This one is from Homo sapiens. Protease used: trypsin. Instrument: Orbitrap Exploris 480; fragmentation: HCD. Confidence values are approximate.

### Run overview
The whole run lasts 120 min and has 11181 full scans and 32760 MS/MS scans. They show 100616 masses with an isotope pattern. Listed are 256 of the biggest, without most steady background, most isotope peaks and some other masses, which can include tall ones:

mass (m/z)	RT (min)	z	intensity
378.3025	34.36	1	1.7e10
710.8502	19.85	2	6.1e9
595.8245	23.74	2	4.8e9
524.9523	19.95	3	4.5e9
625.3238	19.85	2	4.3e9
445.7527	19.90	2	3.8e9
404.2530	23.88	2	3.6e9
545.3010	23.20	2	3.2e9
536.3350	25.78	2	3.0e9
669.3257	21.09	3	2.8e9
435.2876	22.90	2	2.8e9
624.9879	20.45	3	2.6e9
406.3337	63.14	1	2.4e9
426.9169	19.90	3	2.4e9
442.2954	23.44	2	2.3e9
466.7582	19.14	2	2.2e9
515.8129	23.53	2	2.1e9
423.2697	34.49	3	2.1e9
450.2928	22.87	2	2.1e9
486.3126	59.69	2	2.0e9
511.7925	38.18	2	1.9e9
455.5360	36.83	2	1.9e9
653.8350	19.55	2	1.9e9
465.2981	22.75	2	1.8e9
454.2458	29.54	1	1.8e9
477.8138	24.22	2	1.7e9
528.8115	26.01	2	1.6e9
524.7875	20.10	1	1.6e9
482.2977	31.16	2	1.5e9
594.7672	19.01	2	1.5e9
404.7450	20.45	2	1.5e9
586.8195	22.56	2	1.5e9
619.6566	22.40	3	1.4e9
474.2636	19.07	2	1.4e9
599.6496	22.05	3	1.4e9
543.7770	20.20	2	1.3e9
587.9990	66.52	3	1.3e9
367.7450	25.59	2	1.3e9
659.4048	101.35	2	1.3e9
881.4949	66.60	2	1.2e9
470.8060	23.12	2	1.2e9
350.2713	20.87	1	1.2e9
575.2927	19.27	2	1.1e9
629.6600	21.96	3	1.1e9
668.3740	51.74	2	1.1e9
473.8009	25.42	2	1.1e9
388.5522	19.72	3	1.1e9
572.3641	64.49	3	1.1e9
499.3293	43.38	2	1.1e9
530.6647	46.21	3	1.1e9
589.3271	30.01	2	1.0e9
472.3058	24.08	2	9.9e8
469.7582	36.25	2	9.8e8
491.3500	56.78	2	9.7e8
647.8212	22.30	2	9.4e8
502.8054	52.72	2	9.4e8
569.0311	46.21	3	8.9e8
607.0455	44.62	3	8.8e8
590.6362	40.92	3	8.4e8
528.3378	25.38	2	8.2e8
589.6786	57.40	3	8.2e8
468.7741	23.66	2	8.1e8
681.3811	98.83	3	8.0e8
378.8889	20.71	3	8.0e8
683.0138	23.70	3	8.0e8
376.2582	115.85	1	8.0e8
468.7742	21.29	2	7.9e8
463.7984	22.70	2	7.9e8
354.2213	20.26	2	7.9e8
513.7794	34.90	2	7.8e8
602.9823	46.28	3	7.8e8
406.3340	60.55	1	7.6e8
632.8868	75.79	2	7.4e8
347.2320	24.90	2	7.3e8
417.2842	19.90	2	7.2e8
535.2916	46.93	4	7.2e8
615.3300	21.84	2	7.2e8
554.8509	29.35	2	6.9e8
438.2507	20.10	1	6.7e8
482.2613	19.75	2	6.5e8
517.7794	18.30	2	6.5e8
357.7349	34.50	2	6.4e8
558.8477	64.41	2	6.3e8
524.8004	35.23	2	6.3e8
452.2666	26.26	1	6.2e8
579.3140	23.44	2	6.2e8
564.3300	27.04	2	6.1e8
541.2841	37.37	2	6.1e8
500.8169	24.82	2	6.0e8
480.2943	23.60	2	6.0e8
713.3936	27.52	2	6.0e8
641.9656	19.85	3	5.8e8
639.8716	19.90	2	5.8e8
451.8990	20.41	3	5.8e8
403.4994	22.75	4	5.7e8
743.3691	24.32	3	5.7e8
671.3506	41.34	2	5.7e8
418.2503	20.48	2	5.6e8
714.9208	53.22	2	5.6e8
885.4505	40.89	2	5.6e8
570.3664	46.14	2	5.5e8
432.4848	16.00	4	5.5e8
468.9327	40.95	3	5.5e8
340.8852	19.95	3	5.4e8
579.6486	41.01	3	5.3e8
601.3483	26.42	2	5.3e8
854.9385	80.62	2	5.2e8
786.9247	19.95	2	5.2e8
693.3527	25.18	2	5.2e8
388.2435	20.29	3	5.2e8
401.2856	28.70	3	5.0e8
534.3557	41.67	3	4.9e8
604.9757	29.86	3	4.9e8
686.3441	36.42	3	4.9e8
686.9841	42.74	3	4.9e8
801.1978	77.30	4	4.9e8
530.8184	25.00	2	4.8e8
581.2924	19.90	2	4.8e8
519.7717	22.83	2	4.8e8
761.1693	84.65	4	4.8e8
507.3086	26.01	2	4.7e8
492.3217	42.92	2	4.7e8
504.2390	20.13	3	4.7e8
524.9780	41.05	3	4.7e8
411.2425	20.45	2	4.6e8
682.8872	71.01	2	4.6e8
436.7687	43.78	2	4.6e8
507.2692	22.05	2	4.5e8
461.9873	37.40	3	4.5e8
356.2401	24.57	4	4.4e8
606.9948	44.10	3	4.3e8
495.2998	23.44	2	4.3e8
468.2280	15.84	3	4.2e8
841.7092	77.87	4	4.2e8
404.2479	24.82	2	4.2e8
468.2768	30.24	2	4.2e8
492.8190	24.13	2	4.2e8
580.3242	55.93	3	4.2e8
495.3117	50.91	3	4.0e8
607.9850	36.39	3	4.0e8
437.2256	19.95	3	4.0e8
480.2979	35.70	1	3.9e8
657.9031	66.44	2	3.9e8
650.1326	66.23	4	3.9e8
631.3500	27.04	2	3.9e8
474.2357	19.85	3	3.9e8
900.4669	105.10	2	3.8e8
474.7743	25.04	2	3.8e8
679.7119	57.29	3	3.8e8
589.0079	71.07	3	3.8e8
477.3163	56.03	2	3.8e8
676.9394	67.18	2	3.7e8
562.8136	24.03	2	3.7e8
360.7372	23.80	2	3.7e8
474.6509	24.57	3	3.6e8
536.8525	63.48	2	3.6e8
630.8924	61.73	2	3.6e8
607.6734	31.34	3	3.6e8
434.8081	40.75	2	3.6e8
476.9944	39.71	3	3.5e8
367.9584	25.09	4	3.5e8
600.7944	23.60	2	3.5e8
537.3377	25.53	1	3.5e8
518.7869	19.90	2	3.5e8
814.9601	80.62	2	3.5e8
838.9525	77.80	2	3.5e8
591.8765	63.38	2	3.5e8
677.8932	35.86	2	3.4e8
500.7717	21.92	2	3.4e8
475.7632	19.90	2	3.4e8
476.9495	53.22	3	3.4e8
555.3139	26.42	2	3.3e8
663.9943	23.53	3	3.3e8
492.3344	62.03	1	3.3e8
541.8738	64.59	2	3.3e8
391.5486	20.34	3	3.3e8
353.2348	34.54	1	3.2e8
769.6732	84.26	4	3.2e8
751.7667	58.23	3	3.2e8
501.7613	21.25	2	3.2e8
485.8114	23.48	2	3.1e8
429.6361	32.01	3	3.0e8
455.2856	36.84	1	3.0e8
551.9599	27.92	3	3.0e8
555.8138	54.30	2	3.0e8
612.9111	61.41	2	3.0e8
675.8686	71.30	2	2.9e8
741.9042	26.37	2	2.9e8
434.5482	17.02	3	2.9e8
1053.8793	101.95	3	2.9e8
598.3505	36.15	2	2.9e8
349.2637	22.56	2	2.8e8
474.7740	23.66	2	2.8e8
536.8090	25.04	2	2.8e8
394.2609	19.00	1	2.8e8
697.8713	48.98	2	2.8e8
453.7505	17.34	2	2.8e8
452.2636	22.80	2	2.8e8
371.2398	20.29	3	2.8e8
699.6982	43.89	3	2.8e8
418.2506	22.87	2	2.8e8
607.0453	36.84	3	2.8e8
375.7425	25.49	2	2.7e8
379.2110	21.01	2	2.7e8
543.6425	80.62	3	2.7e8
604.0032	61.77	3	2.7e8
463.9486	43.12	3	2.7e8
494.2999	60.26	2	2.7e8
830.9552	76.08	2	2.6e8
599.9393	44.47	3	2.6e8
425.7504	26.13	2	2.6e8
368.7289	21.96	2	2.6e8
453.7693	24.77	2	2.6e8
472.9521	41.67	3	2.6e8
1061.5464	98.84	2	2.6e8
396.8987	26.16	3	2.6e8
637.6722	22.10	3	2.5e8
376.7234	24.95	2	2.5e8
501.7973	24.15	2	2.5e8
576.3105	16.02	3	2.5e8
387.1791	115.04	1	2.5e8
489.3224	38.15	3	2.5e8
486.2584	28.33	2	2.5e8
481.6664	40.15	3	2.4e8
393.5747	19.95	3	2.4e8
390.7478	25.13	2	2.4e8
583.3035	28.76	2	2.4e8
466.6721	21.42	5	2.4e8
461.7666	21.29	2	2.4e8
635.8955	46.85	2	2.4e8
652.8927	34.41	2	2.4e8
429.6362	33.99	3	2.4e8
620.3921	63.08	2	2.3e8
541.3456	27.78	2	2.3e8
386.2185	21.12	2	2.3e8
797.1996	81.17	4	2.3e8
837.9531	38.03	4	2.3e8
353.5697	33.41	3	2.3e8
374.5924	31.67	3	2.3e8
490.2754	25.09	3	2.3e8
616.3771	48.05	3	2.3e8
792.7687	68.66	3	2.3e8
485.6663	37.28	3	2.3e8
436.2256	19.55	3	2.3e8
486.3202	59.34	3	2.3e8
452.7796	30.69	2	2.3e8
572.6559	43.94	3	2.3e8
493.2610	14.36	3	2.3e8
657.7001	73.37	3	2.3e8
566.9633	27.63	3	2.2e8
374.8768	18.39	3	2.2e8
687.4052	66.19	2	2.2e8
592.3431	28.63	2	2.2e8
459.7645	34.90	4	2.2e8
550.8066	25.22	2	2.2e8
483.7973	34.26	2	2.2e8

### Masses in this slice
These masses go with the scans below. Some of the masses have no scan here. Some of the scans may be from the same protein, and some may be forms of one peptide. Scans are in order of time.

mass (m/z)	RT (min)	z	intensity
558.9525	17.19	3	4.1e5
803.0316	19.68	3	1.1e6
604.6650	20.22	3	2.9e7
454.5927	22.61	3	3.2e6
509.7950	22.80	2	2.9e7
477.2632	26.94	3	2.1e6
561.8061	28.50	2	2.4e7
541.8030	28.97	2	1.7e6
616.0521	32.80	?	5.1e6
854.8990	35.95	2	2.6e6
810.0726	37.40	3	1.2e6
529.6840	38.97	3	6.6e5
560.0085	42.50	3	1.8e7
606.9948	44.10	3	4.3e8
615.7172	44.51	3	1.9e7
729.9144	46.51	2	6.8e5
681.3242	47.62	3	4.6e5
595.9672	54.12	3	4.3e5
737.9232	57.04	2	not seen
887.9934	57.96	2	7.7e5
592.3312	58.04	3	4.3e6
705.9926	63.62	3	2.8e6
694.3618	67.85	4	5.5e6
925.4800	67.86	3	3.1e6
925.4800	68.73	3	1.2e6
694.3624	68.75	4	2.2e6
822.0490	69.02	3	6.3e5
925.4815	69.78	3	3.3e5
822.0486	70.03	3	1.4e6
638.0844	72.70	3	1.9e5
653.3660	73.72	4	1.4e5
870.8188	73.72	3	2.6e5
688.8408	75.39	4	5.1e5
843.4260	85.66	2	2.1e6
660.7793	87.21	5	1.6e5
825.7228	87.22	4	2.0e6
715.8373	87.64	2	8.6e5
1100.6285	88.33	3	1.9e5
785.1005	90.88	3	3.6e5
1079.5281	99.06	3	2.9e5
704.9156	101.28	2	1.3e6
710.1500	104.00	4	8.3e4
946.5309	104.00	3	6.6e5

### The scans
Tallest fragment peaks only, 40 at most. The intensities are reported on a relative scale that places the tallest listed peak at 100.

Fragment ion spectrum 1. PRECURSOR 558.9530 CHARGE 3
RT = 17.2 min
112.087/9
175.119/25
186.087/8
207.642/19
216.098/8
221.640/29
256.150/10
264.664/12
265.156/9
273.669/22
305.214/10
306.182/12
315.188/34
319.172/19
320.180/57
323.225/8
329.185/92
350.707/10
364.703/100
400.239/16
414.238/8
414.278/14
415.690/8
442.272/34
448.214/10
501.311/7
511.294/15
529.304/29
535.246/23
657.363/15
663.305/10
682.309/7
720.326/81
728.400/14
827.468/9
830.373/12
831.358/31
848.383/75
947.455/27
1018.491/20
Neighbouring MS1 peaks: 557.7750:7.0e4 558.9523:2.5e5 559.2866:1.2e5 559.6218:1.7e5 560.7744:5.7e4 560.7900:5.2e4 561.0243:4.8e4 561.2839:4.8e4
Explained peaks: y1 +R = 175.12; y3 +GS = 319.17; y4 +E = 448.21; y5 +S = 535.25; y6 +Q = 663.31; y7 +G = 720.33; y8 +Q = 848.38; y9 +V = 947.46; y10 +A = 1018.49; b1 +[+304.2071]-H = 442.27; b1++ = 221.64; b2 +S = 529.30; b2++ = 265.16; b3 +Q = 657.36; b3++ = 329.19; b4 +A = 728.40; b4++ = 364.70; b5 +V = 827.47; b5++ = 414.24; y4-NH3++ = 216.10; y8-H2O = 830.37; y8-NH3 = 831.36; y8-H2O++ = 415.69; b2-H2O = 511.29; b2-H2O++ = 256.15; b3-H2O++ = 320.18; a1 = 414.28; a2 = 501.31; internal QG = 186.09; imm R-NH3 = 112.09; intact tag = 305.21
Best match: [+304.2071]-HSQAVQGQSEGSR 99%
Source protein: Filaggrin (FLG, P20930), a common contaminant

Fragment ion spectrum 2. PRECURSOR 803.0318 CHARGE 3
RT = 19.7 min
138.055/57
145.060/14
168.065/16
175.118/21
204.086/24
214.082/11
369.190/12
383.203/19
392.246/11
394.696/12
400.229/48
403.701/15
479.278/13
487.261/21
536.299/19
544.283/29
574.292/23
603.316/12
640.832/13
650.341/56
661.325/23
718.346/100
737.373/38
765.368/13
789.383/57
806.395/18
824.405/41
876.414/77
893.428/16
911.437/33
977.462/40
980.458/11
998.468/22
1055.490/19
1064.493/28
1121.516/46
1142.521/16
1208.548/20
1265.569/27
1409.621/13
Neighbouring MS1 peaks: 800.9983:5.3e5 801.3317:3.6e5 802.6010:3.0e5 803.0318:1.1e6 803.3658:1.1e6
Explained peaks: y1 +R = 175.12; y4 +PGA = 400.23; y5 +S = 487.26; y6 +S = 574.29; y7 +S = 661.33; y8 +G = 718.35; y9 +A = 789.38; y10 +S = 876.41; y11 +T = 977.46; y12 +S = 1064.49; y13 +G = 1121.52; y14 +S = 1208.55; y15 +G = 1265.57; y17 +GS = 1409.62; b1 +[+304.2071]-S = 392.25; b2 +S = 479.28; b3 +G = 536.30; b4 +N = 650.34; b5 +S = 737.37; b6 +S = 824.41; b7 +S = 911.44; b8 +S = 998.47; b9 +G = 1055.49; b10 +S = 1142.52; y4-NH3 = 383.20; b6-H2O = 806.40; b7-H2O = 893.43; b8-H2O = 980.46; internal SG = 145.06
Best match: [+304.2071]-SSGNSSSSGSGSGSTSAGSSSPGAR 99%
Source protein: Aspartyl/asparaginyl beta-hydroxylase (ASPH, Q12797)

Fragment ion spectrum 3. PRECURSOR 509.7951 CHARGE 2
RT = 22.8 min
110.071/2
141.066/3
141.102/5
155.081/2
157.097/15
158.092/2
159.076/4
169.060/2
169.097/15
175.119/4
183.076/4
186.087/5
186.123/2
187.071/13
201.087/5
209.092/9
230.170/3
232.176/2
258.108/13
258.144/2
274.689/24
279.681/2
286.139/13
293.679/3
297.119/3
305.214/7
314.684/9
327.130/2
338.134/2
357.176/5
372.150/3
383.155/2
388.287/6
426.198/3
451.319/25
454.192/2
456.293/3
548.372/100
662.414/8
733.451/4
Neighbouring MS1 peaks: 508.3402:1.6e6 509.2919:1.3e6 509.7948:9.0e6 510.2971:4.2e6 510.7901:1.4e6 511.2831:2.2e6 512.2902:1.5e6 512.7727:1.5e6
Explained peaks: y1 +K[+304.2071] = 451.32; y2 +P = 548.37; y3 +N = 662.41; y4 +A = 733.45; b2 +VG = 157.10; b3 +E = 286.14; b4 +A = 357.18; b5-NH3 = 454.19; a3 = 258.14; internal AN-CO = 158.09; internal GE-CO = 159.08; internal GE-H2O = 169.06; internal EA-H2O = 183.08; internal AN = 186.09; internal GE = 187.07; internal EA = 201.09; internal GEA = 258.11; internal GEAN = 372.15; intact tag = 305.21
Best match: VGEANPK[+304.2071] 98%
Source protein: Carbonic anhydrase 1 (CA1, P00915)

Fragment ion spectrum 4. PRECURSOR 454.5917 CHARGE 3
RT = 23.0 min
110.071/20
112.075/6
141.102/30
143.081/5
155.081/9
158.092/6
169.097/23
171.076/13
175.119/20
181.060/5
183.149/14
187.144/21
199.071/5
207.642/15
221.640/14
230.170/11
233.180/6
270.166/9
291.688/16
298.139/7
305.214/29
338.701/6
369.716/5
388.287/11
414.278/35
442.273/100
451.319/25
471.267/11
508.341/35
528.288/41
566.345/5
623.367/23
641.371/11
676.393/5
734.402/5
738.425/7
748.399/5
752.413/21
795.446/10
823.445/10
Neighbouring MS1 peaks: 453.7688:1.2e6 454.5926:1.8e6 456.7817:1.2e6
Explained peaks: y1 +K[+304.2071] = 451.32; y2 +G = 508.34; y3 +N[+0.9840] = 623.37; y4 +E = 752.41; y5 +A = 823.45; b1 +[+304.2071]-H = 442.27; b1++ = 221.64; b2++ +P = 270.17; y4-H2O = 734.40; a1 = 414.28; internal PA-CO = 141.10; internal PA = 169.10; internal PAE = 298.14; imm H = 110.07; intact tag = 305.21
Best match: [+304.2071]-HPAEN[+0.9840]GK[+304.2071] 99%
Source protein: Beta-2-microglobulin (B2M, P61769)

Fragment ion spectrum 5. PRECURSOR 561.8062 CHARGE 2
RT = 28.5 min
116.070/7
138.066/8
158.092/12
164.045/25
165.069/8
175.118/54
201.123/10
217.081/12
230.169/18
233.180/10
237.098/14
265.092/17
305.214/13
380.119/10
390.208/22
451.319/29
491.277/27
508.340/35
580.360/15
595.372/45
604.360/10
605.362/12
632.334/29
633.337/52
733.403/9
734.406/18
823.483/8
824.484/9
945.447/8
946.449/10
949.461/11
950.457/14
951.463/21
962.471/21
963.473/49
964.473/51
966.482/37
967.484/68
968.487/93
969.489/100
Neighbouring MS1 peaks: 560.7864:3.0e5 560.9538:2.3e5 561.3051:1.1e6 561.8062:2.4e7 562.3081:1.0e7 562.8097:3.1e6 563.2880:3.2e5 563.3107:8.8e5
Explained peaks: y1 +R = 175.12; y3 +SQ = 390.21; y5 +LE = 632.33; b2 +[+304.2071]-AD = 491.28; b3 +L = 604.36; b4 +E = 733.40; y1-NH3 = 158.09; intact tag = 305.21
Best match: [+304.2071]-ADLESQR 90%
Source protein: Ras-related protein R-Ras (RRAS, P10301)

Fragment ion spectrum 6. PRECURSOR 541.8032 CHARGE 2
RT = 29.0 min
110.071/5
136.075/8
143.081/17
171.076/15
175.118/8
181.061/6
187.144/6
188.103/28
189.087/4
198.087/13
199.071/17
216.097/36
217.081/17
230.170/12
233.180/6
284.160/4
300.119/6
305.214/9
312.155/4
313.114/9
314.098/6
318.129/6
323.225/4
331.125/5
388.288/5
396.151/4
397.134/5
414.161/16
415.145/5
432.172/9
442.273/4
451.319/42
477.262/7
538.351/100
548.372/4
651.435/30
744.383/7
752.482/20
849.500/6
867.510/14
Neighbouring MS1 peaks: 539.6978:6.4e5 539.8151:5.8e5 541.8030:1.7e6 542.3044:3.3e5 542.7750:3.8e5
Explained peaks: y1 +K[+304.2071] = 451.32; y2 +S = 538.35; y3 +L = 651.44; y4 +T = 752.48; y5 +D = 867.51; b2 +NT = 216.10; b3 +D = 331.13; b4 +T = 432.17; y5-H2O = 849.50; b2-H2O = 198.09; b2-NH3 = 199.07; b3-H2O = 313.11; b3-NH3 = 314.10; b4-H2O = 414.16; b4-NH3 = 415.15; a2 = 188.10; internal TD-CO = 189.09; internal TD = 217.08; internal TDT-H2O = 300.12; internal TDT = 318.13; intact tag = 305.21
Best match: NTDTLSK[+304.2071] 99%
Source protein: Filaggrin (FLG, P20930) (or a close relative), a common contaminant

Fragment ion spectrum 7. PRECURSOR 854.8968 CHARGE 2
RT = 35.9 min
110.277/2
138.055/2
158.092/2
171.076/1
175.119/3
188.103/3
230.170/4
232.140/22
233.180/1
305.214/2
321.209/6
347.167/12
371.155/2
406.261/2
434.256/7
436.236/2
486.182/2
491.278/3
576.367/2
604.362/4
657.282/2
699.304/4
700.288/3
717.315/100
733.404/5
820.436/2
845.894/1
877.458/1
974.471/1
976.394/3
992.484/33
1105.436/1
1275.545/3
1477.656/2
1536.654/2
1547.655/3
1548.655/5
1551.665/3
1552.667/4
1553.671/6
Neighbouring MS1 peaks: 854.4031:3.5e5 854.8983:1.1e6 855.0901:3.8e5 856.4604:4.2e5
Explained peaks: y1 +R = 175.12; y2 +G = 232.14; y3 +D = 347.17; y7 = 717.32; y10 +SGD = 976.39; y11 +E = 1105.44; y13 +GI = 1275.55; b1 +[+304.2071]-E = 434.26; b2 +G = 491.28; b3 +I = 604.36; b4 +E = 733.40; b5 +S = 820.44; b6 +G = 877.46; b7 +D = 992.48; b12 = 1477.66; y1-NH3 = 158.09; y7-H2O = 699.30; y7-NH3 = 700.29; b7-H2O = 974.47; a1 = 406.26; a3 = 576.37; parent-H2O++ = 845.89; internal DPGT = 371.16; internal PGTDD = 486.18; intact tag = 305.21
Best match: [+304.2071]-EGIESGDPGTDDGR 99%
Source protein: Aspartyl/asparaginyl beta-hydroxylase (ASPH, Q12797)

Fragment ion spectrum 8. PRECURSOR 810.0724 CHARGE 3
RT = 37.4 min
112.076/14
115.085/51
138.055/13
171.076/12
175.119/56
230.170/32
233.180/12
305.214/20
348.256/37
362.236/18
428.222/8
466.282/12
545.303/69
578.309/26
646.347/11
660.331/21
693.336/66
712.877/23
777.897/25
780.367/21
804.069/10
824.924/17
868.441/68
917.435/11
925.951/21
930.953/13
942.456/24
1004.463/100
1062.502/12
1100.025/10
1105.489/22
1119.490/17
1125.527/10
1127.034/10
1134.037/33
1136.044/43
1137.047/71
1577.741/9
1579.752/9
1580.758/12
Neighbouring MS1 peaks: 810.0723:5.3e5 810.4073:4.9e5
Explained peaks: y1 +R = 175.12; y4 +LQE = 545.30; y5 +D = 660.33; y7 +QE = 917.44; y8 +S = 1004.46; y9 +D = 1119.49; y11++ +PK[+304.2071] = 824.92; y12++ +S = 868.44; y13++ +D = 925.95; b1 +[+304.2071]-G = 362.24; b3 +TD = 578.31; b4 +D = 693.34; b5 +S = 780.37; b8++ +PK[+304.2071]D = 712.88; b12++ = 942.46; parent-H2O+++ = 804.07; intact tag = 305.21
Best match: [+304.2071]-GTDDSPK[+304.2071]DSQEDLQER 99%
Source protein: Transcription elongation factor A protein-like 3 (TCEAL3, Q969E4) (or a close relative)

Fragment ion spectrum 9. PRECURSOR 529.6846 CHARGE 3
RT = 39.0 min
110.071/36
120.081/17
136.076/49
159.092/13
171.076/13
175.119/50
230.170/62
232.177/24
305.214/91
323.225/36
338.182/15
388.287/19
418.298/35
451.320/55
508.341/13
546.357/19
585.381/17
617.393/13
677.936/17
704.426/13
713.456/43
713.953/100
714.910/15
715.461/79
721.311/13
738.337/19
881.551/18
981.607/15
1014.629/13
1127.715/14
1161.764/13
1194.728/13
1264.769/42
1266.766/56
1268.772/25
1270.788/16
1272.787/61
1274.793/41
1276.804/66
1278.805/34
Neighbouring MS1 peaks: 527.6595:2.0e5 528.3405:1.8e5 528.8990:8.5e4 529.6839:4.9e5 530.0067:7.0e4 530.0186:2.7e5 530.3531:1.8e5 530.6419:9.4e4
Explained peaks: no ion series assigned
Best match: unidentified

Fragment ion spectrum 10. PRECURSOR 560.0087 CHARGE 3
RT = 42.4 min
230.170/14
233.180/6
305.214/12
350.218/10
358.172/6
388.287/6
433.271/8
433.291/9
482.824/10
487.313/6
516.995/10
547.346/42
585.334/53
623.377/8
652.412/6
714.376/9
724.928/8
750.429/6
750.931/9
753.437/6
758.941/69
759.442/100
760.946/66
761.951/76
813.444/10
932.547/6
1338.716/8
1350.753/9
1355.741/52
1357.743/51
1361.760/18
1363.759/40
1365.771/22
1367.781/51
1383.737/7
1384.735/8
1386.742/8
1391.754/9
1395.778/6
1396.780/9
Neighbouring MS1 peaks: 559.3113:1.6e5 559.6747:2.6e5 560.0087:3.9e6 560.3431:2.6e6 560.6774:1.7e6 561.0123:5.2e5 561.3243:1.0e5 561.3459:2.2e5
Explained peaks: no ion series assigned
Best match: no peptide assigned

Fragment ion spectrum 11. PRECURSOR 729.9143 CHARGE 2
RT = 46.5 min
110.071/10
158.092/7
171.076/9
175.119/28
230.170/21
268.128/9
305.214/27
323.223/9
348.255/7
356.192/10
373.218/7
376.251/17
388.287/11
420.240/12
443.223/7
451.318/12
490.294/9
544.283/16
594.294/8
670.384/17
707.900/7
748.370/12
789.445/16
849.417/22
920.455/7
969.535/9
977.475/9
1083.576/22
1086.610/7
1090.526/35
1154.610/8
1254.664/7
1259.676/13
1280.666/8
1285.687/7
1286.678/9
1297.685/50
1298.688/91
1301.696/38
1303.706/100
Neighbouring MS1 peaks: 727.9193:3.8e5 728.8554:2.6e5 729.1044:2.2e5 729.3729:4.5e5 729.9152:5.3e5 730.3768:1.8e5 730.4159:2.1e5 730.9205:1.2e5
Explained peaks: y1 +R = 175.12; y3 +PT = 373.22; y6 +PLS = 670.38; y9 +PTT = 969.54; y11 +GG = 1083.58; b1 +[+304.2071]-A = 376.25; b3 +GG = 490.29; b6 +PTT = 789.45; b9 +PLS = 1086.61; y1-NH3 = 158.09; y3-NH3 = 356.19; y4-NH3 = 443.22; a1 = 348.26; intact tag = 305.21
Best match: [+304.2071]-AGGPTTPLSPTR 90%
Source protein: Lamin-B1 (LMNB1, P20700)

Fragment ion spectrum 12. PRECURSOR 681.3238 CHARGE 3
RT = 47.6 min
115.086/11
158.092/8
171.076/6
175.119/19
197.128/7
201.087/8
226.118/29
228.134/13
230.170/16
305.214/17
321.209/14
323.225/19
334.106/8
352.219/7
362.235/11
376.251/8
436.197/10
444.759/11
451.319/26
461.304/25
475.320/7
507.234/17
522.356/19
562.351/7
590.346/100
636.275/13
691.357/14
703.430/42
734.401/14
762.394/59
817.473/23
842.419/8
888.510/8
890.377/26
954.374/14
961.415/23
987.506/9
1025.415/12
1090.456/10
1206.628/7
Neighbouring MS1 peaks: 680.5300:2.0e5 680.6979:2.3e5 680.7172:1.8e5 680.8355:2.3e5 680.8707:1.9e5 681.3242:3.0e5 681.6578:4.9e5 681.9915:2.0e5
Explained peaks: y1 +R = 175.12; y3 +TC[+57.0215] = 436.20; y4 +A = 507.23; y5 +E = 636.28; y8 +GNM[+15.9949] = 954.37; y9 +A = 1025.42; b1 +[+304.2071]-G = 362.24; b2 +V = 461.30; b3 +E = 590.35; b4 +I = 703.43; b5 +N = 817.47; b6 +A = 888.51; y1-NH3 = 158.09; y8-CH4SO = 890.38; y9-CH4SO = 961.42; y10-CH4SO = 1090.46; a3 = 562.35; internal AE = 201.09; internal IN = 228.13; intact tag = 305.21
Best match: [+304.2071]-GVEINAEAGNM[+15.9949]EATC[+57.0215]R 99%
Source protein: Delta-sarcoglycan (SGCD, Q92629)

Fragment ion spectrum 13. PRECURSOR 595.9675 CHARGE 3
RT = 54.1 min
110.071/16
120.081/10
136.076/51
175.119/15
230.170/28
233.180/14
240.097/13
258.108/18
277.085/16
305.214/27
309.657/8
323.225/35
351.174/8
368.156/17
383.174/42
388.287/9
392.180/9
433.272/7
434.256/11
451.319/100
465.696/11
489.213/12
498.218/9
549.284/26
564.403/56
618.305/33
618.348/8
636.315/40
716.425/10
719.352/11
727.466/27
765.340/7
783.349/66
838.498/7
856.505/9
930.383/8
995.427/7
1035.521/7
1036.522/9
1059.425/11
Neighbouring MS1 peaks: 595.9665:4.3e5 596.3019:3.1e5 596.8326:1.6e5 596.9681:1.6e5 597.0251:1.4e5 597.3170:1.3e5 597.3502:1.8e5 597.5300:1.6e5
Explained peaks: y1 +K[+304.2071] = 451.32; y2 +L = 564.40; y3 +Y = 727.47; y4 +E = 856.51; b1 +[+304.2071]-E = 434.26; b2 +D = 549.28; b3 +S = 636.32; b4 +M[+15.9949] = 783.35; b5 +M[+15.9949] = 930.38; b6 +E = 1059.43; y4-H2O = 838.50; b3-H2O = 618.31; b4-CH4SO = 719.35; b4-H2O = 765.34; b6-CH4SO = 995.43; internal M[+15.9949]E = 277.09; imm Y = 136.08; intact tag = 305.21
Best match: [+304.2071]-EDSM[+15.9949]M[+15.9949]EYLK[+304.2071] 99%
Source protein: Radixin (RDX, P35241)

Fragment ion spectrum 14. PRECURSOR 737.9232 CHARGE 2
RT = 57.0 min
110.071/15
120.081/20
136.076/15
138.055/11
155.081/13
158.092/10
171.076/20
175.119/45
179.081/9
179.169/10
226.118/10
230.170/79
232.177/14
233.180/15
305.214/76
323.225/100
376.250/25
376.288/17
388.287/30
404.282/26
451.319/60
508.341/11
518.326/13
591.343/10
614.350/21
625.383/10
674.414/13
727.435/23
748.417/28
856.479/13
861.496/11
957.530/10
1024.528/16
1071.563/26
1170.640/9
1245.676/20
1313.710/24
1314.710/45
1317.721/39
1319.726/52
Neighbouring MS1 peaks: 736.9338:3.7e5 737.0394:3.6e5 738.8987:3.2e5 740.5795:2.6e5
Explained peaks: y1 +K[+304.2071] = 451.32; y2 +M[+31.9898] = 614.35; y3 +L = 727.44; y4 +E = 856.48; y5 +T = 957.53; y6 +N = 1071.56; b1 +[+304.2071]-V = 404.28; b2 +N = 518.33; b4 +TE = 748.42; b5 +L = 861.50; b6 +M[+31.9898] = 1024.53; a1 = 376.29; intact tag = 305.21
Best match: [+304.2071]-VNTELM[+31.9898]K[+304.2071] 90%
Source protein: Tripeptidyl-peptidase 1 (TPP1, O14773)

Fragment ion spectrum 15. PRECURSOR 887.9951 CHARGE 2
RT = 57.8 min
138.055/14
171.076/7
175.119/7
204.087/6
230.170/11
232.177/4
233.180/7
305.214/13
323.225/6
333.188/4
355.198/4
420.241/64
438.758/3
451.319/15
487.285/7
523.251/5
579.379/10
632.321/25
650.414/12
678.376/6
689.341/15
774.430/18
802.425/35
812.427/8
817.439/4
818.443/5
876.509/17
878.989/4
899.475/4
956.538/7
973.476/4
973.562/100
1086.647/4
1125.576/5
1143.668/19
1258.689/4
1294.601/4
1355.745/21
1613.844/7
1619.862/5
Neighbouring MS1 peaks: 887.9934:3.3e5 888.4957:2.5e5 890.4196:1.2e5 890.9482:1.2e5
Explained peaks: y1 +K[+304.2071] = 451.32; y2 +Q = 579.38; y3 +A = 650.41; y5 +PE = 876.51; y5++ = 438.76; y6 +P = 973.56; y6++ = 487.29; y7 +L = 1086.65; y8 +G = 1143.67; y9 +N[+0.9840] = 1258.69; y10 +P = 1355.75; y10++ = 678.38; b1 +[+304.2071]-D = 420.24; b3 +PN[+0.9840] = 632.32; b4 +G = 689.34; b5 +L = 802.43; b6 +P = 899.48; b8 +PE = 1125.58; y6-NH3 = 956.54; a5 = 774.43; parent-H2O++ = 878.99; internal PPEAQ = 523.25; intact tag = 305.21
Best match: [+304.2071]-DPN[+0.9840]GLPPEAQK[+304.2071] 99%
Source protein: Retinol-binding protein 4 (RBP4, P02753)

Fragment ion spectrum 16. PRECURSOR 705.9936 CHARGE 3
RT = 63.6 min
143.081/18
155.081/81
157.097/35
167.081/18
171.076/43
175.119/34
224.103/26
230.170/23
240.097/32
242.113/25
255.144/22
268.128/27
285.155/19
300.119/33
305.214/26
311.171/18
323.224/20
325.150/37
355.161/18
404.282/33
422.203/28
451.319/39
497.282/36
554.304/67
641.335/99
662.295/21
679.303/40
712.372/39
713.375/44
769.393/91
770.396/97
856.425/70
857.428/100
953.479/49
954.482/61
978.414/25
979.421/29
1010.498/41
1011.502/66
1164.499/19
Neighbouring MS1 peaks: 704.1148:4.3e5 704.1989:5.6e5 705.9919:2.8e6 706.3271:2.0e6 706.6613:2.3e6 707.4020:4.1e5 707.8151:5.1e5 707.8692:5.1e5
Explained peaks: no ion series assigned
Best match: no reliable match

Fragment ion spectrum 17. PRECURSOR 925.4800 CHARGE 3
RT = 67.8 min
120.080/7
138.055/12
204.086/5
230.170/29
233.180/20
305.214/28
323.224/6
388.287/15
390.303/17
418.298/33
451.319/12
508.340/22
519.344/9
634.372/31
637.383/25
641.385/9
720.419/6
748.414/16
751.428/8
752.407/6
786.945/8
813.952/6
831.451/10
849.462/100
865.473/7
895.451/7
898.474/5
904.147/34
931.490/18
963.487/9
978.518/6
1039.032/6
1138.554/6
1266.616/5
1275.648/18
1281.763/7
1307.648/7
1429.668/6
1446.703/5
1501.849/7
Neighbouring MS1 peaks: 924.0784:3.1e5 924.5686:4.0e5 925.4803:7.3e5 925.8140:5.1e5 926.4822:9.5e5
Explained peaks: y1 +K[+304.2071] = 451.32; y2 +G = 508.34; y3 +E = 637.38; y4 +D = 752.41; y5 +P = 849.46; y6 +K[+304.2071] = 1281.76; y6++ = 641.39; y8 +GY = 1501.85; y8++ = 751.43; y9++ +A = 786.95; b1 +[+304.2071]-I = 418.30; b2 +T = 519.34; b3 +D = 634.37; b4 +N = 748.41; b5 +M[+15.9949] = 895.45; b11++ = 963.49; y5-H2O = 831.45; y11-H2O++ = 931.49; b6-CH4SO = 978.52; b7-CH4SO = 1138.55; b9-CH4SO = 1266.62; b10-CH4SO = 1429.67; a1 = 390.30; a4 = 720.42; parent-CH4SO+++ = 904.15; imm F = 120.08; intact tag = 305.21
Best match: [+304.2071]-ITDNM[+15.9949]FC[+57.0215]AGYK[+304.2071]PDEGK[+304.2071] 99%
Source protein: Prothrombin (F2, P00734)

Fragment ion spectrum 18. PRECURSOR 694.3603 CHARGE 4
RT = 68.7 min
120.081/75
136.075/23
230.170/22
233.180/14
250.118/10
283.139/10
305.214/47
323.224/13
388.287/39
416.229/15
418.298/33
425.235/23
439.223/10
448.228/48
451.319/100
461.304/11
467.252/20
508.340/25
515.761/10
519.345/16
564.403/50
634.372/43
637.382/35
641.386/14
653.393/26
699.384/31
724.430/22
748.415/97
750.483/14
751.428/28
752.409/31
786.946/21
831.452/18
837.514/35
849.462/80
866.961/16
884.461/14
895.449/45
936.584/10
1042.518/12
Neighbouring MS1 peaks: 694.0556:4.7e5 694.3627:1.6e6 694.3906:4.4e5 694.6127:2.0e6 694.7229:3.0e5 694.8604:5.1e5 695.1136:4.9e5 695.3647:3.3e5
The same neutral mass as scan 17, at another charge. Shared peaks include that scan's y1, y2, y3, y4, y5, y6++, y8++ and y9++.
Explained peaks: y1 +K[+304.2071] = 451.32; y2 +G = 508.34; y3 +E = 637.38; y4 +D = 752.41; y5 +P = 849.46; y5++ = 425.24; y6++ +K[+304.2071] = 641.39; y8++ +GY = 751.43; y9++ +A = 786.95; y10++ +C[+57.0215] = 866.96; b1 +[+304.2071]-I = 418.30; b2 +T = 519.35; b3 +D = 634.37; b4 +N = 748.42; b5 +M[+15.9949] = 895.45; b6 +F = 1042.52; y5-H2O = 831.45; y5-H2O++ = 416.23; internal GYK[+304.2071] = 653.39; internal AGYK[+304.2071] = 724.43; imm F = 120.08; imm Y = 136.08; intact tag = 305.21
Best match: [+304.2071]-ITDNM[+15.9949]FC[+57.0215]AGYK[+304.2071]PDEGK[+304.2071] 99%
Source protein: Prothrombin (F2, P00734)

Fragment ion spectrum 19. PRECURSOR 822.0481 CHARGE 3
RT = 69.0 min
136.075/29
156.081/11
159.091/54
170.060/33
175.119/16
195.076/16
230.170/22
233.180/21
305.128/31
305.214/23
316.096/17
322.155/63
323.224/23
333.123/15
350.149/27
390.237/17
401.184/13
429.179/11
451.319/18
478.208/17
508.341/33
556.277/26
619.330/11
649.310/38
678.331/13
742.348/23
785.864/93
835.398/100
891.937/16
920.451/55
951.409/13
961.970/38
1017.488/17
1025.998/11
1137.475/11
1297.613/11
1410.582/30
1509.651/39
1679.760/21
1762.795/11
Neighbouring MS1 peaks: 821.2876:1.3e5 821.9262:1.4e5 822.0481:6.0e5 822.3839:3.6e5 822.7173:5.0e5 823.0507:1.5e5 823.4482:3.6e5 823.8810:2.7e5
Explained peaks: y1 +K[+304.2071] = 451.32; y2 +G = 508.34; y4++ +RD = 390.24; y7++ +GC[+57.0215]D = 556.28; y9 +GE = 1297.61; y9++ = 649.31; y10++ +W = 742.35; y11++ +S = 785.86; y12++ +V = 835.40; y13++ +I = 891.94; y14++ +G = 920.45; b2 +WY = 350.15; b3 +Q = 478.21; a2 = 322.16; internal QM[+15.9949]G = 333.12; imm Y = 136.08; imm W = 159.09; intact tag = 305.21
Best match: WYQM[+15.9949]GIVSWGEGC[+57.0215]DRDGK[+304.2071] 99%
Source protein: Prothrombin (F2, P00734)

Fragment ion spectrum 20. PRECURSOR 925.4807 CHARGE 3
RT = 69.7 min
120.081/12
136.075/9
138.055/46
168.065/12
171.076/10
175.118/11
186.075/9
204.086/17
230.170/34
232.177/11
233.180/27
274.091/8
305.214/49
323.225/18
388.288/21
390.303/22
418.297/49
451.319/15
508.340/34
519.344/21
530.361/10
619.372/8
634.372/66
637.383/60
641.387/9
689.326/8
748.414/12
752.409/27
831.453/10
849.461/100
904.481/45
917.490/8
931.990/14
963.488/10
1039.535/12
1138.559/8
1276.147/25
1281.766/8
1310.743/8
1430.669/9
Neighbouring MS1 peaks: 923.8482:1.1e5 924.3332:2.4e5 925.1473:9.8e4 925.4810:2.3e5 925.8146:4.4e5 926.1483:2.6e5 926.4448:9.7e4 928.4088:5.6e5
The same precursor as scan 17, but 2 min later. The peaks in common include that scan's b11++, y1, y2, y3, y4, y5, y6 and y6++.
Explained peaks: y1 +K[+304.2071] = 451.32; y2 +G = 508.34; y3 +E = 637.38; y4 +D = 752.41; y5 +P = 849.46; y6 +K[+304.2071] = 1281.77; y6++ = 641.39; b1 +[+304.2071]-I = 418.30; b2 +T = 519.34; b3 +D = 634.37; b4 +N = 748.41; b11++ = 963.49; y3-H2O = 619.37; y5-H2O = 831.45; y11-NH3++ = 931.99; a1 = 390.30; internal K[+304.2071]P = 530.36; imm F = 120.08; imm Y = 136.08; intact tag = 305.21
Best match: [+304.2071]-ITDNM[+15.9949]FC[+57.0215]AGYK[+304.2071]PDEGK[+304.2071] 99%
Source protein: Prothrombin (F2, P00734)

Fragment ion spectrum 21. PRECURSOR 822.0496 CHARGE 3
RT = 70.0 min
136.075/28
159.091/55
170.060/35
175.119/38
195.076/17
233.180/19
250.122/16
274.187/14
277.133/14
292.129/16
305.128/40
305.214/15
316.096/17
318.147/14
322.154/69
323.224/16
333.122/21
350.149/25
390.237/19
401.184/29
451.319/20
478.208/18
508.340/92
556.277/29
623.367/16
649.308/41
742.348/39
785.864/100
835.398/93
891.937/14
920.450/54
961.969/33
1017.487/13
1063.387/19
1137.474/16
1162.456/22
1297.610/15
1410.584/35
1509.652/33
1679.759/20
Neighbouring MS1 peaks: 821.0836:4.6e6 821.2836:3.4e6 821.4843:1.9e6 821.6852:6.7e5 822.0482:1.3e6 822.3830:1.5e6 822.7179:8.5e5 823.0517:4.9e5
Same precursor as scan 19. Recurring here: scan 19's y7++, y9, y9++, y10++, y11++, y12++, y13++ and y14++.
Explained peaks: y1 +K[+304.2071] = 451.32; y2 +G = 508.34; y3 +D = 623.37; y4++ +R = 390.24; y7++ +GC[+57.0215]D = 556.28; y9 +GE = 1297.61; y9++ = 649.31; y10++ +W = 742.35; y11++ +S = 785.86; y12++ +V = 835.40; y13++ +I = 891.94; y14++ +G = 920.45; b2 +WY = 350.15; b3 +Q = 478.21; a2 = 322.15; internal YQ = 292.13; internal M[+15.9949]GI = 318.15; internal QM[+15.9949]G = 333.12; imm Y = 136.08; imm W = 159.09; intact tag = 305.21
Best match: WYQM[+15.9949]GIVSWGEGC[+57.0215]DRDGK[+304.2071] 99%
Source protein: Prothrombin (F2, P00734)

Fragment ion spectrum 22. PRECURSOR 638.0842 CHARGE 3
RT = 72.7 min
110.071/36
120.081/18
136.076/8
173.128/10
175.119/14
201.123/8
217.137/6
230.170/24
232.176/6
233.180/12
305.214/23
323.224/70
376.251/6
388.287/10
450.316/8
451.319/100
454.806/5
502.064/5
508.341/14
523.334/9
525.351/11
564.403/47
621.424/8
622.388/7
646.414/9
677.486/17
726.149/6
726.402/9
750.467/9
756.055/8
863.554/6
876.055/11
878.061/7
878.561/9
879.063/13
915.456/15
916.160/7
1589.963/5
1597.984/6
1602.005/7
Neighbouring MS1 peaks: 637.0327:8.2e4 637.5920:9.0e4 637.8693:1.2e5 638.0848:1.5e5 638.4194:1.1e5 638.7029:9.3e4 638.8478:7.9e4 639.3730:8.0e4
Explained peaks: y1 +K[+304.2071] = 451.32; y2 +G = 508.34; y3 +L = 621.42; y4 +E = 750.47; y5 +I = 863.55; b1 +[+304.2071]-A = 376.25; b4++ +K[+304.2071]LQ = 525.35; b6++ +IE = 646.41; intact tag = 305.21
Best match: [+304.2071]-AK[+304.2071]LQIELGK[+304.2071] 99%
Source protein: Lamin-B1 (LMNB1, P20700)

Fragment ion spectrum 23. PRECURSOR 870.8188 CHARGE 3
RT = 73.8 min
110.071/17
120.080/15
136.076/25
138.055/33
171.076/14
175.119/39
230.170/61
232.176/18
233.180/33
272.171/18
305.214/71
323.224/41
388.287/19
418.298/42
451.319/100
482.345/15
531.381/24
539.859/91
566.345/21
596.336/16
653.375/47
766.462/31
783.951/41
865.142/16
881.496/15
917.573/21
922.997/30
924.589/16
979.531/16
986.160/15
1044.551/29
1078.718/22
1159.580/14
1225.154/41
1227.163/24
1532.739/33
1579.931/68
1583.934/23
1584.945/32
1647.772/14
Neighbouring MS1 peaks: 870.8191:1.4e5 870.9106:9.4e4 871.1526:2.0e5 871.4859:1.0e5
Explained peaks: y1 +K[+304.2071] = 451.32; y2 +D = 566.35; y3 +S = 653.38; y4 +L = 766.46; y5 +D = 881.50; y6 +Y = 1044.55; y7 +D = 1159.58; y11 = 1532.74; y12 +N[+0.9840] = 1647.77; b1 +[+304.2071]-L = 418.30; b2 +I = 531.38; b3++ +K[+304.2071] = 482.35; b4 +N[+0.9840] = 1078.72; b4++ = 539.86; b9++ = 783.95; b11++ +YD = 923.00; b12++ +L = 979.53; parent-NH3+++ = 865.14; imm Y = 136.08; intact tag = 305.21
Best match: [+304.2071]-LIK[+304.2071]N[+0.9840]NASTDYDLSDK[+304.2071] 99%
Source protein: Large ribosomal subunit protein uL3 (RPL3, P39023)

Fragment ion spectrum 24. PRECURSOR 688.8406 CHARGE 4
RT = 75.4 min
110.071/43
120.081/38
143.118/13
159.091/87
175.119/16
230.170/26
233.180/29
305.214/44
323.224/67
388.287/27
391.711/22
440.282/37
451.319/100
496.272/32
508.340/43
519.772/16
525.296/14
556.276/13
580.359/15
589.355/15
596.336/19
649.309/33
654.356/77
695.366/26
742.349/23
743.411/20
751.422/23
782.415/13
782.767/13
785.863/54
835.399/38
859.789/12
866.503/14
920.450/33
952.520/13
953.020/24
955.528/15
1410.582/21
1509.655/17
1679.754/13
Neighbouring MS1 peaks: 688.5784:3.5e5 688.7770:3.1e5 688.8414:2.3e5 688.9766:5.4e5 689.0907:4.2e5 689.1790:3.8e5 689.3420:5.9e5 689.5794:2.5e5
Compared with scan 21, the neutral mass is about 288.21 Da heavier. The peaks in common include scan 21's y1, y2, y7++, y9++, y10++, y11++, y12++ and y14++.
Explained peaks: y1 +K[+304.2071] = 451.32; y2 +G = 508.34; y7++ = 556.28; y9++ +GE = 649.31; y10++ +W = 742.35; y11++ +S = 785.86; y12++ +V = 835.40; y14++ +GI = 920.45; b2 +[+304.2071]-WY = 654.36; b3 +Q = 782.42; imm W = 159.09; intact tag = 305.21
Best match: [+304.2071]-WYQMGIVSWGEGC[+57.0215]DRDGK[+304.2071] 99%
Source protein: Prothrombin (F2, P00734)

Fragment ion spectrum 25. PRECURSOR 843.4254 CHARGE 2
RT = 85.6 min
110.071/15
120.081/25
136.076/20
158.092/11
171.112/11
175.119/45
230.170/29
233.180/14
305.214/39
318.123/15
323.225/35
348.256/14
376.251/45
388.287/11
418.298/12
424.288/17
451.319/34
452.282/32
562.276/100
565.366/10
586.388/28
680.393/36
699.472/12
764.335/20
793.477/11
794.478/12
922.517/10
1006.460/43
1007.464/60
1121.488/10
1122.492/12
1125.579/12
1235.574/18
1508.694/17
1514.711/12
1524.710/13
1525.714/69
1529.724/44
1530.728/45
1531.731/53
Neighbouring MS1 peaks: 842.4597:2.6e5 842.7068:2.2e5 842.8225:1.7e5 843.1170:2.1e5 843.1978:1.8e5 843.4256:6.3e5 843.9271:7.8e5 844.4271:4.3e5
Explained peaks: y1 +R = 175.12; y4 +NLC[+57.0215] = 562.28; y6 +SD = 764.34; y8 +LE = 1006.46; y9 +D = 1121.49; b1 +[+304.2071]-F = 452.28; b2 +I = 565.37; b3 +D = 680.39; b4 +L = 793.48; b5 +E = 922.52; y1-NH3 = 158.09; y2-NH3 = 318.12; a1 = 424.29; imm F = 120.08; intact tag = 305.21; y9 M+1 = 1122.49
Best match: [+304.2071]-FIDLESDNLC[+57.0215]R 99%
Source protein: Procollagen C-endopeptidase enhancer 2 (PCOLCE2, Q9UKZ9)

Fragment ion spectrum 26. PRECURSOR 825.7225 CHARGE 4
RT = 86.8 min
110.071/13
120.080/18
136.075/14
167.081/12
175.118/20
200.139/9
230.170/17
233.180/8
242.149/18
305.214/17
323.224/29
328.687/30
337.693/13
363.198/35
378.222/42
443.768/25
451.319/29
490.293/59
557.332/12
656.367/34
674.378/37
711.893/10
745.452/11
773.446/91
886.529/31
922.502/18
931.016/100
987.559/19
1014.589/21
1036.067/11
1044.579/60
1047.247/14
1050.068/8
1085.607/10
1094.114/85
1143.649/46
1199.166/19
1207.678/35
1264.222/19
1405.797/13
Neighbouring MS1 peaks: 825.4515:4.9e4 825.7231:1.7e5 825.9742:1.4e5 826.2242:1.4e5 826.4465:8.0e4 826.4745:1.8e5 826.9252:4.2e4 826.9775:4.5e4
Explained peaks: y1 +R = 175.12; y3 +ST = 363.20; y9++ = 711.89; y13++ = 931.02; y14++ +L = 987.56; y15++ +N = 1044.58; y16++ +V = 1094.11; y17++ +V = 1143.65; y18++ +Q = 1207.68; y19++ +L = 1264.22; y22++ +PSV = 1405.80; b2 +[+304.2071]-GQ = 490.29; b4 +PS = 674.38; b5 +V = 773.45; b6 +L = 886.53; b7 +Q = 1014.59; y13-NH3++ = 922.50; y15-NH3++ = 1036.07; y16-NH3++ = 1085.61; y18-NH3++ = 1199.17; b4-H2O = 656.37; a5 = 745.45; internal LQ = 242.15; intact tag = 305.21
Best match: [+304.2071]-GQPSVLQVVNLPIVERPVC[+57.0215]K[+304.2071]DSTR 99%
Source protein: Prothrombin (F2, P00734)

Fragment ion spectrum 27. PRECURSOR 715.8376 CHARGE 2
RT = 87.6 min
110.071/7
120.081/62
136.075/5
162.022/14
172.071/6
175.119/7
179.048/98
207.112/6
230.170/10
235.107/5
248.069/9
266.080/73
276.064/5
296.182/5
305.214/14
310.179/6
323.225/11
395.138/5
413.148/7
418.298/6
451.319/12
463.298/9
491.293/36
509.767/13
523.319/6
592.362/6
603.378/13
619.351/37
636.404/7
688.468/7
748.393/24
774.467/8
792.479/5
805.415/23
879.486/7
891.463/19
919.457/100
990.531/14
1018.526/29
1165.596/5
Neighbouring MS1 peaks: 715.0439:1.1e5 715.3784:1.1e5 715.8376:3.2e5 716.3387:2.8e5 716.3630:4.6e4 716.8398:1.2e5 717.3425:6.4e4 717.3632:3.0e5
Explained peaks: y1 +C[+57.0215] = 179.05; y2 +S = 266.08; y3 +F = 413.15; b1 +[+304.2071]-W = 491.29; b2 +Q = 619.35; b3 +E = 748.39; b4 +G = 805.42; b5 +N = 919.46; b6 +V = 1018.53; b7 +F = 1165.60; y2-H2O = 248.07; y3-H2O = 395.14; a1 = 463.30; a5 = 891.46; a6 = 990.53; internal GN = 172.07; internal FS-CO = 207.11; internal FS = 235.11; imm F = 120.08; intact tag = 305.21
Best match: [+304.2071]-WQEGNVFSC[+57.0215] 99%
Source protein: Immunoglobulin heavy constant gamma 4 (IGHG4, P01861)

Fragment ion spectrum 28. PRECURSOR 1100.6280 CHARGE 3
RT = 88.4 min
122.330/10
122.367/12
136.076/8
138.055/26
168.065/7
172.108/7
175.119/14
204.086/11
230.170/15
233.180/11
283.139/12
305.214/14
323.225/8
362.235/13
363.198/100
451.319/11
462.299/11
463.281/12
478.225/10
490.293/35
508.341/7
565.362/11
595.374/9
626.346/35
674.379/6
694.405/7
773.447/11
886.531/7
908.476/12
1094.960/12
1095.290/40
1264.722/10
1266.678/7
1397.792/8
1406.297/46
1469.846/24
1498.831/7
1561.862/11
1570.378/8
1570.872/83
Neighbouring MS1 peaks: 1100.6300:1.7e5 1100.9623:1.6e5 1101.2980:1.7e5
Same neutral mass as scan 26, at another charge, but 2 min later. Recurring here: scan 26's b2, b4, b5, b6, y1 and y3.
Explained peaks: y1 +R = 175.12; y3 +ST = 363.20; y4 +D = 478.23; y8 = 1266.68; b1 +[+304.2071]-G = 362.24; b2 +Q = 490.29; b4 +PS = 674.38; b5 +V = 773.45; b6 +L = 886.53; a2 = 462.30; parent-NH3+++ = 1094.96; intact tag = 305.21; parent-NH3+++ M+1 = 1095.29
Best match: [+304.2071]-GQPSVLQVVNLPIVERPVC[+57.0215]K[+304.2071]DSTR 90%
Source protein: Prothrombin (F2, P00734)

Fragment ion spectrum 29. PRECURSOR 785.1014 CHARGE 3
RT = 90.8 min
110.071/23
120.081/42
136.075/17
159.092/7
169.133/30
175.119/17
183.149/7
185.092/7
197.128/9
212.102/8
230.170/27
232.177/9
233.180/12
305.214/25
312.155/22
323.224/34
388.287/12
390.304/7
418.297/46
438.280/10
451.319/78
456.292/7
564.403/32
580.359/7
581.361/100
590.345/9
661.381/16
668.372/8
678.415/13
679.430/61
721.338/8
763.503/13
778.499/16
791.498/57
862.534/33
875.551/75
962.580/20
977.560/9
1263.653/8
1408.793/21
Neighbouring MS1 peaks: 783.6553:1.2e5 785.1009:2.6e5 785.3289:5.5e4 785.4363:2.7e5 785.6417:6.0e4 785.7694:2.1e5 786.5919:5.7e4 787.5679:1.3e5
Explained peaks: y1 +K[+304.2071] = 451.32; y2 +I = 564.40; y3 +D = 679.43; y4 +V = 778.50; y5 +P = 875.55; y5++ = 438.28; y6 +S = 962.58; b1 +[+304.2071]-L = 418.30; b2 +Y = 581.36; b3 +P = 678.42; b4 +I = 791.50; b5 +A = 862.53; b6 +N[+0.9840] = 977.56; b9 +GNN[+0.9840] = 1263.65; a1 = 390.30; a4 = 763.50; internal PV-CO = 169.13; internal SP = 185.09; internal PV = 197.13; internal PVD = 312.16; imm Y = 136.08; intact tag = 305.21
Best match: [+304.2071]-LYPIAN[+0.9840]GNN[+0.9840]QSPVDIK[+304.2071] 55%; [+304.2071]-LYPIAN[+0.9840]GN[+0.9840]NQSPVDIK[+304.2071] 40%
Source protein: Carbonic anhydrase 1 (CA1, P00915)

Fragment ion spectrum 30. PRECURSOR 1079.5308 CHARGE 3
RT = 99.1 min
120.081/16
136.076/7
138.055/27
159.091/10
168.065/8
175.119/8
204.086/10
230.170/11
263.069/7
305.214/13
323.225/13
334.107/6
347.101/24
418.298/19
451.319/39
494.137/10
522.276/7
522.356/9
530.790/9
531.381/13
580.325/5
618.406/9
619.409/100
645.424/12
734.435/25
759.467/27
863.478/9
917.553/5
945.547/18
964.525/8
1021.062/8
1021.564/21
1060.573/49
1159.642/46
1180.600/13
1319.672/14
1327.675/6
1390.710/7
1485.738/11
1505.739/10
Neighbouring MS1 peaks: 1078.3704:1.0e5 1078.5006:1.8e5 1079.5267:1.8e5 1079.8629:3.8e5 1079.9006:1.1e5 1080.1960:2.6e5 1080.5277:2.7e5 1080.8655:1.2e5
Explained peaks: y1 +K[+304.2071] = 451.32; y2 +A = 522.36; y3 +P = 619.41; y4 +D = 734.44; y5 +E = 863.48; y6 +T = 964.53; y8 +TD = 1180.60; y9 +F = 1327.68; y11 +GT = 1485.74; b1 +[+304.2071]-L = 418.30; b2 +L = 531.38; b3 +N = 645.42; b4 +N = 759.47; b5 +W = 945.55; b6 +D = 1060.57; b7 +V = 1159.64; b8 +C[+57.0215] = 1319.67; b9 +A = 1390.71; b10 +D = 1505.74; a5 = 917.55; internal DM[+15.9949] = 263.07; internal ADM[+15.9949] = 334.11; internal C[+57.0215]AD = 347.10; internal C[+57.0215]ADM[+15.9949] = 494.14; imm F = 120.08; imm W = 159.09; intact tag = 305.21
Best match: [+304.2071]-LLNNWDVC[+57.0215]ADM[+15.9949]VGTFTDTEDPAK[+304.2071] 99%
Source protein: Retinol-binding protein 4 (RBP4, P02753)

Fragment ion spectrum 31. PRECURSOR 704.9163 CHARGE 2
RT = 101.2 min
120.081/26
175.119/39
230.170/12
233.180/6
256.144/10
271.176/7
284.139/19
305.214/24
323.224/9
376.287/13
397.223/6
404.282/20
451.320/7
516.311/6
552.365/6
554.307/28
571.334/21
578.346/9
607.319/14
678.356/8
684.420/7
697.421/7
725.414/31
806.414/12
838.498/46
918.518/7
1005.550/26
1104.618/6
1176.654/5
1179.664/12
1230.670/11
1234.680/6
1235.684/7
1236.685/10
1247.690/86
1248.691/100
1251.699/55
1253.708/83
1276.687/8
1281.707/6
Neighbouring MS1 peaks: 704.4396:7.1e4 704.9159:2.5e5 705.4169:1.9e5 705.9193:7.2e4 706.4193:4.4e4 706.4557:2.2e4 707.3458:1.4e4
Explained peaks: y1 +R = 175.12; y4 +PWI = 571.33; y5 +L = 684.42; y7 +SF = 918.52; y8 +S = 1005.55; b1 +[+304.2071]-V = 404.28; b3 +SS = 578.35; b4 +F = 725.41; b5 +L = 838.50; y2-NH3 = 271.18; y4-NH3 = 554.31; a1 = 376.29; a4 = 697.42; internal LPW = 397.22; imm F = 120.08; intact tag = 305.21
Best match: [+304.2071]-VSSFLPWIR 99%
Source protein: Cathepsin G (CTSG, P08311)

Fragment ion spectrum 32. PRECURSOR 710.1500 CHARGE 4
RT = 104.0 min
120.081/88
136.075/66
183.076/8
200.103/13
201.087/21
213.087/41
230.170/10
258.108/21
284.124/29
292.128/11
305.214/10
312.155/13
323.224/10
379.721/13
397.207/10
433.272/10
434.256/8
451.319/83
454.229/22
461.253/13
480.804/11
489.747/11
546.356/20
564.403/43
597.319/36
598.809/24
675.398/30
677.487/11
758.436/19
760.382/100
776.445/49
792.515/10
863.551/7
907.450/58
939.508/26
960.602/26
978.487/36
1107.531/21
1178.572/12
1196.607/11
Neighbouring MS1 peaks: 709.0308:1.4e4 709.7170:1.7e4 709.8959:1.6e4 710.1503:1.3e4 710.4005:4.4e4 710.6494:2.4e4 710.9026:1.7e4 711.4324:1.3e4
Explained peaks: y1 +K[+304.2071] = 451.32; y2 +L = 564.40; y3 +L = 677.49; y4 +D = 792.52; y5 +A = 863.55; y6 +P = 960.60; y6++ = 480.80; b2 +[+304.2071]-GA = 433.27; b3 +I = 546.36; b4 +E = 675.40; b5 +T = 776.45; b6 +Y = 939.51; b8 +QE = 1196.61; b5-H2O = 758.44; internal PAD = 284.12; internal PDV = 312.16; internal PADL = 397.21; imm Y = 136.08; intact tag = 305.21
Best match: [+304.2071]-GAIETYQEVASLPDVPADLLK[+304.2071] 99%
Source protein: Aspartyl/asparaginyl beta-hydroxylase (ASPH, Q12797)

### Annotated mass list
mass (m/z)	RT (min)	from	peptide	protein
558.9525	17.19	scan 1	[+304.2071]-HSQAVQGQSEGSR	FLG, a contaminant
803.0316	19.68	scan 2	[+304.2071]-SSGNSSSSGSGSGSTSAGSSSPGAR	ASPH
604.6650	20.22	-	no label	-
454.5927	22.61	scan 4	[+304.2071]-HPAEN[+0.9840]GK[+304.2071]	B2M
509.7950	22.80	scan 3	VGEANPK[+304.2071]	CA1
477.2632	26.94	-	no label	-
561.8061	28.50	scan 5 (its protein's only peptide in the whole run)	[+304.2071]-ADLESQR	RRAS (rests on one peptide)
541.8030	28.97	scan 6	NTDTLSK[+304.2071]	FLG (or a close relative), a contaminant
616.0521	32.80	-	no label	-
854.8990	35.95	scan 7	[+304.2071]-EGIESGDPGTDDGR	ASPH
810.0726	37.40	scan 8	[+304.2071]-GTDDSPK[+304.2071]DSQEDLQER	TCEAL3 (or a close relative)
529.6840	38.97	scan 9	no label	-
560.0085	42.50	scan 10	no label	-
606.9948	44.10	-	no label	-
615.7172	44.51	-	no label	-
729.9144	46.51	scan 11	[+304.2071]-AGGPTTPLSPTR	LMNB1
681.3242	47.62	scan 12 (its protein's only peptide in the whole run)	[+304.2071]-GVEINAEAGNM[+15.9949]EATC[+57.0215]R	SGCD (rests on one peptide)
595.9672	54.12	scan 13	[+304.2071]-EDSM[+15.9949]M[+15.9949]EYLK[+304.2071]	RDX
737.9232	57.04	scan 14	[+304.2071]-VNTELM[+31.9898]K[+304.2071]	TPP1
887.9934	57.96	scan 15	[+304.2071]-DPN[+0.9840]GLPPEAQK[+304.2071]	RBP4
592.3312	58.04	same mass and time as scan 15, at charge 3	[+304.2071]-DPN[+0.9840]GLPPEAQK[+304.2071]	RBP4
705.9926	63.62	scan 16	no label	-
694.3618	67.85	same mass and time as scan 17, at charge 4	[+304.2071]-ITDNM[+15.9949]FC[+57.0215]AGYK[+304.2071]PDEGK[+304.2071]	F2
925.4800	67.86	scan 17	[+304.2071]-ITDNM[+15.9949]FC[+57.0215]AGYK[+304.2071]PDEGK[+304.2071]	F2
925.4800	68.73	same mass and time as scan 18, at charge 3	[+304.2071]-ITDNM[+15.9949]FC[+57.0215]AGYK[+304.2071]PDEGK[+304.2071]	F2
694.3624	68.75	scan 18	[+304.2071]-ITDNM[+15.9949]FC[+57.0215]AGYK[+304.2071]PDEGK[+304.2071]	F2
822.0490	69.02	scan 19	WYQM[+15.9949]GIVSWGEGC[+57.0215]DRDGK[+304.2071]	F2
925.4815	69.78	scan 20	[+304.2071]-ITDNM[+15.9949]FC[+57.0215]AGYK[+304.2071]PDEGK[+304.2071]	F2
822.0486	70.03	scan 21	WYQM[+15.9949]GIVSWGEGC[+57.0215]DRDGK[+304.2071]	F2
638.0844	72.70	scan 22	[+304.2071]-AK[+304.2071]LQIELGK[+304.2071]	LMNB1
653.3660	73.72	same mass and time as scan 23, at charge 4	[+304.2071]-LIK[+304.2071]N[+0.9840]NASTDYDLSDK[+304.2071]	RPL3
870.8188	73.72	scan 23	[+304.2071]-LIK[+304.2071]N[+0.9840]NASTDYDLSDK[+304.2071]	RPL3
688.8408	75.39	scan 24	[+304.2071]-WYQMGIVSWGEGC[+57.0215]DRDGK[+304.2071]	F2
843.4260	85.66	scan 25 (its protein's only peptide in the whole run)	[+304.2071]-FIDLESDNLC[+57.0215]R	PCOLCE2 (rests on one peptide)
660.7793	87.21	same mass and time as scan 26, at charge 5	[+304.2071]-GQPSVLQVVNLPIVERPVC[+57.0215]K[+304.2071]DSTR	F2
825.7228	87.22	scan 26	[+304.2071]-GQPSVLQVVNLPIVERPVC[+57.0215]K[+304.2071]DSTR	F2
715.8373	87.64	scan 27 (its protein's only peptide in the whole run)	[+304.2071]-WQEGNVFSC[+57.0215]	IGHG4 (rests on one peptide)
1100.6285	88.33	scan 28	[+304.2071]-GQPSVLQVVNLPIVERPVC[+57.0215]K[+304.2071]DSTR	F2
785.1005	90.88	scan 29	[+304.2071]-LYPIAN[+0.9840]GNN[+0.9840]QSPVDIK[+304.2071] (site uncertain)	CA1
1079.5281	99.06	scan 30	[+304.2071]-LLNNWDVC[+57.0215]ADM[+15.9949]VGTFTDTEDPAK[+304.2071]	RBP4
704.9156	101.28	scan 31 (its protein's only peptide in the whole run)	[+304.2071]-VSSFLPWIR	CTSG (rests on one peptide)
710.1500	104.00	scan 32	[+304.2071]-GAIETYQEVASLPDVPADLLK[+304.2071]	ASPH
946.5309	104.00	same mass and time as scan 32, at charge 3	[+304.2071]-GAIETYQEVASLPDVPADLLK[+304.2071]	ASPH

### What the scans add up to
- Scans 1 and 6: 2 peptides of Filaggrin (FLG, P20930), a common contaminant. These scans cover residues 24-30 and 2870-2882 of its 4061 residues. 1 of the peptides could also come from a close relative.
- Scans 2, 7 and 32: 3 peptides of Aspartyl/asparaginyl beta-hydroxylase (ASPH, Q12797). These scans cover residues 9-33, 400-420 and 513-526 of its 758 residues.
- Scans 3 and 29: 2 peptides of Carbonic anhydrase 1 (CA1, P00915). These scans cover residues 20-35 and 151-157 of its 261 residues.
- Scans 11 and 22: 2 peptides of Lamin-B1 (LMNB1, P20700). These scans cover residues 15-26 and 101-109 of its 586 residues.
- Scans 15 and 30: 2 peptides of Retinol-binding protein 4 (RBP4, P02753). These scans cover residues 81-103 and 158-168 of its 201 residues.
- Scans 17, 18, 19, 20, 21, 24, 26 and 28: 3 peptides of Prothrombin (F2, P00734). These scans cover residues 518-541, 544-559 and 582-599 of its 622 residues.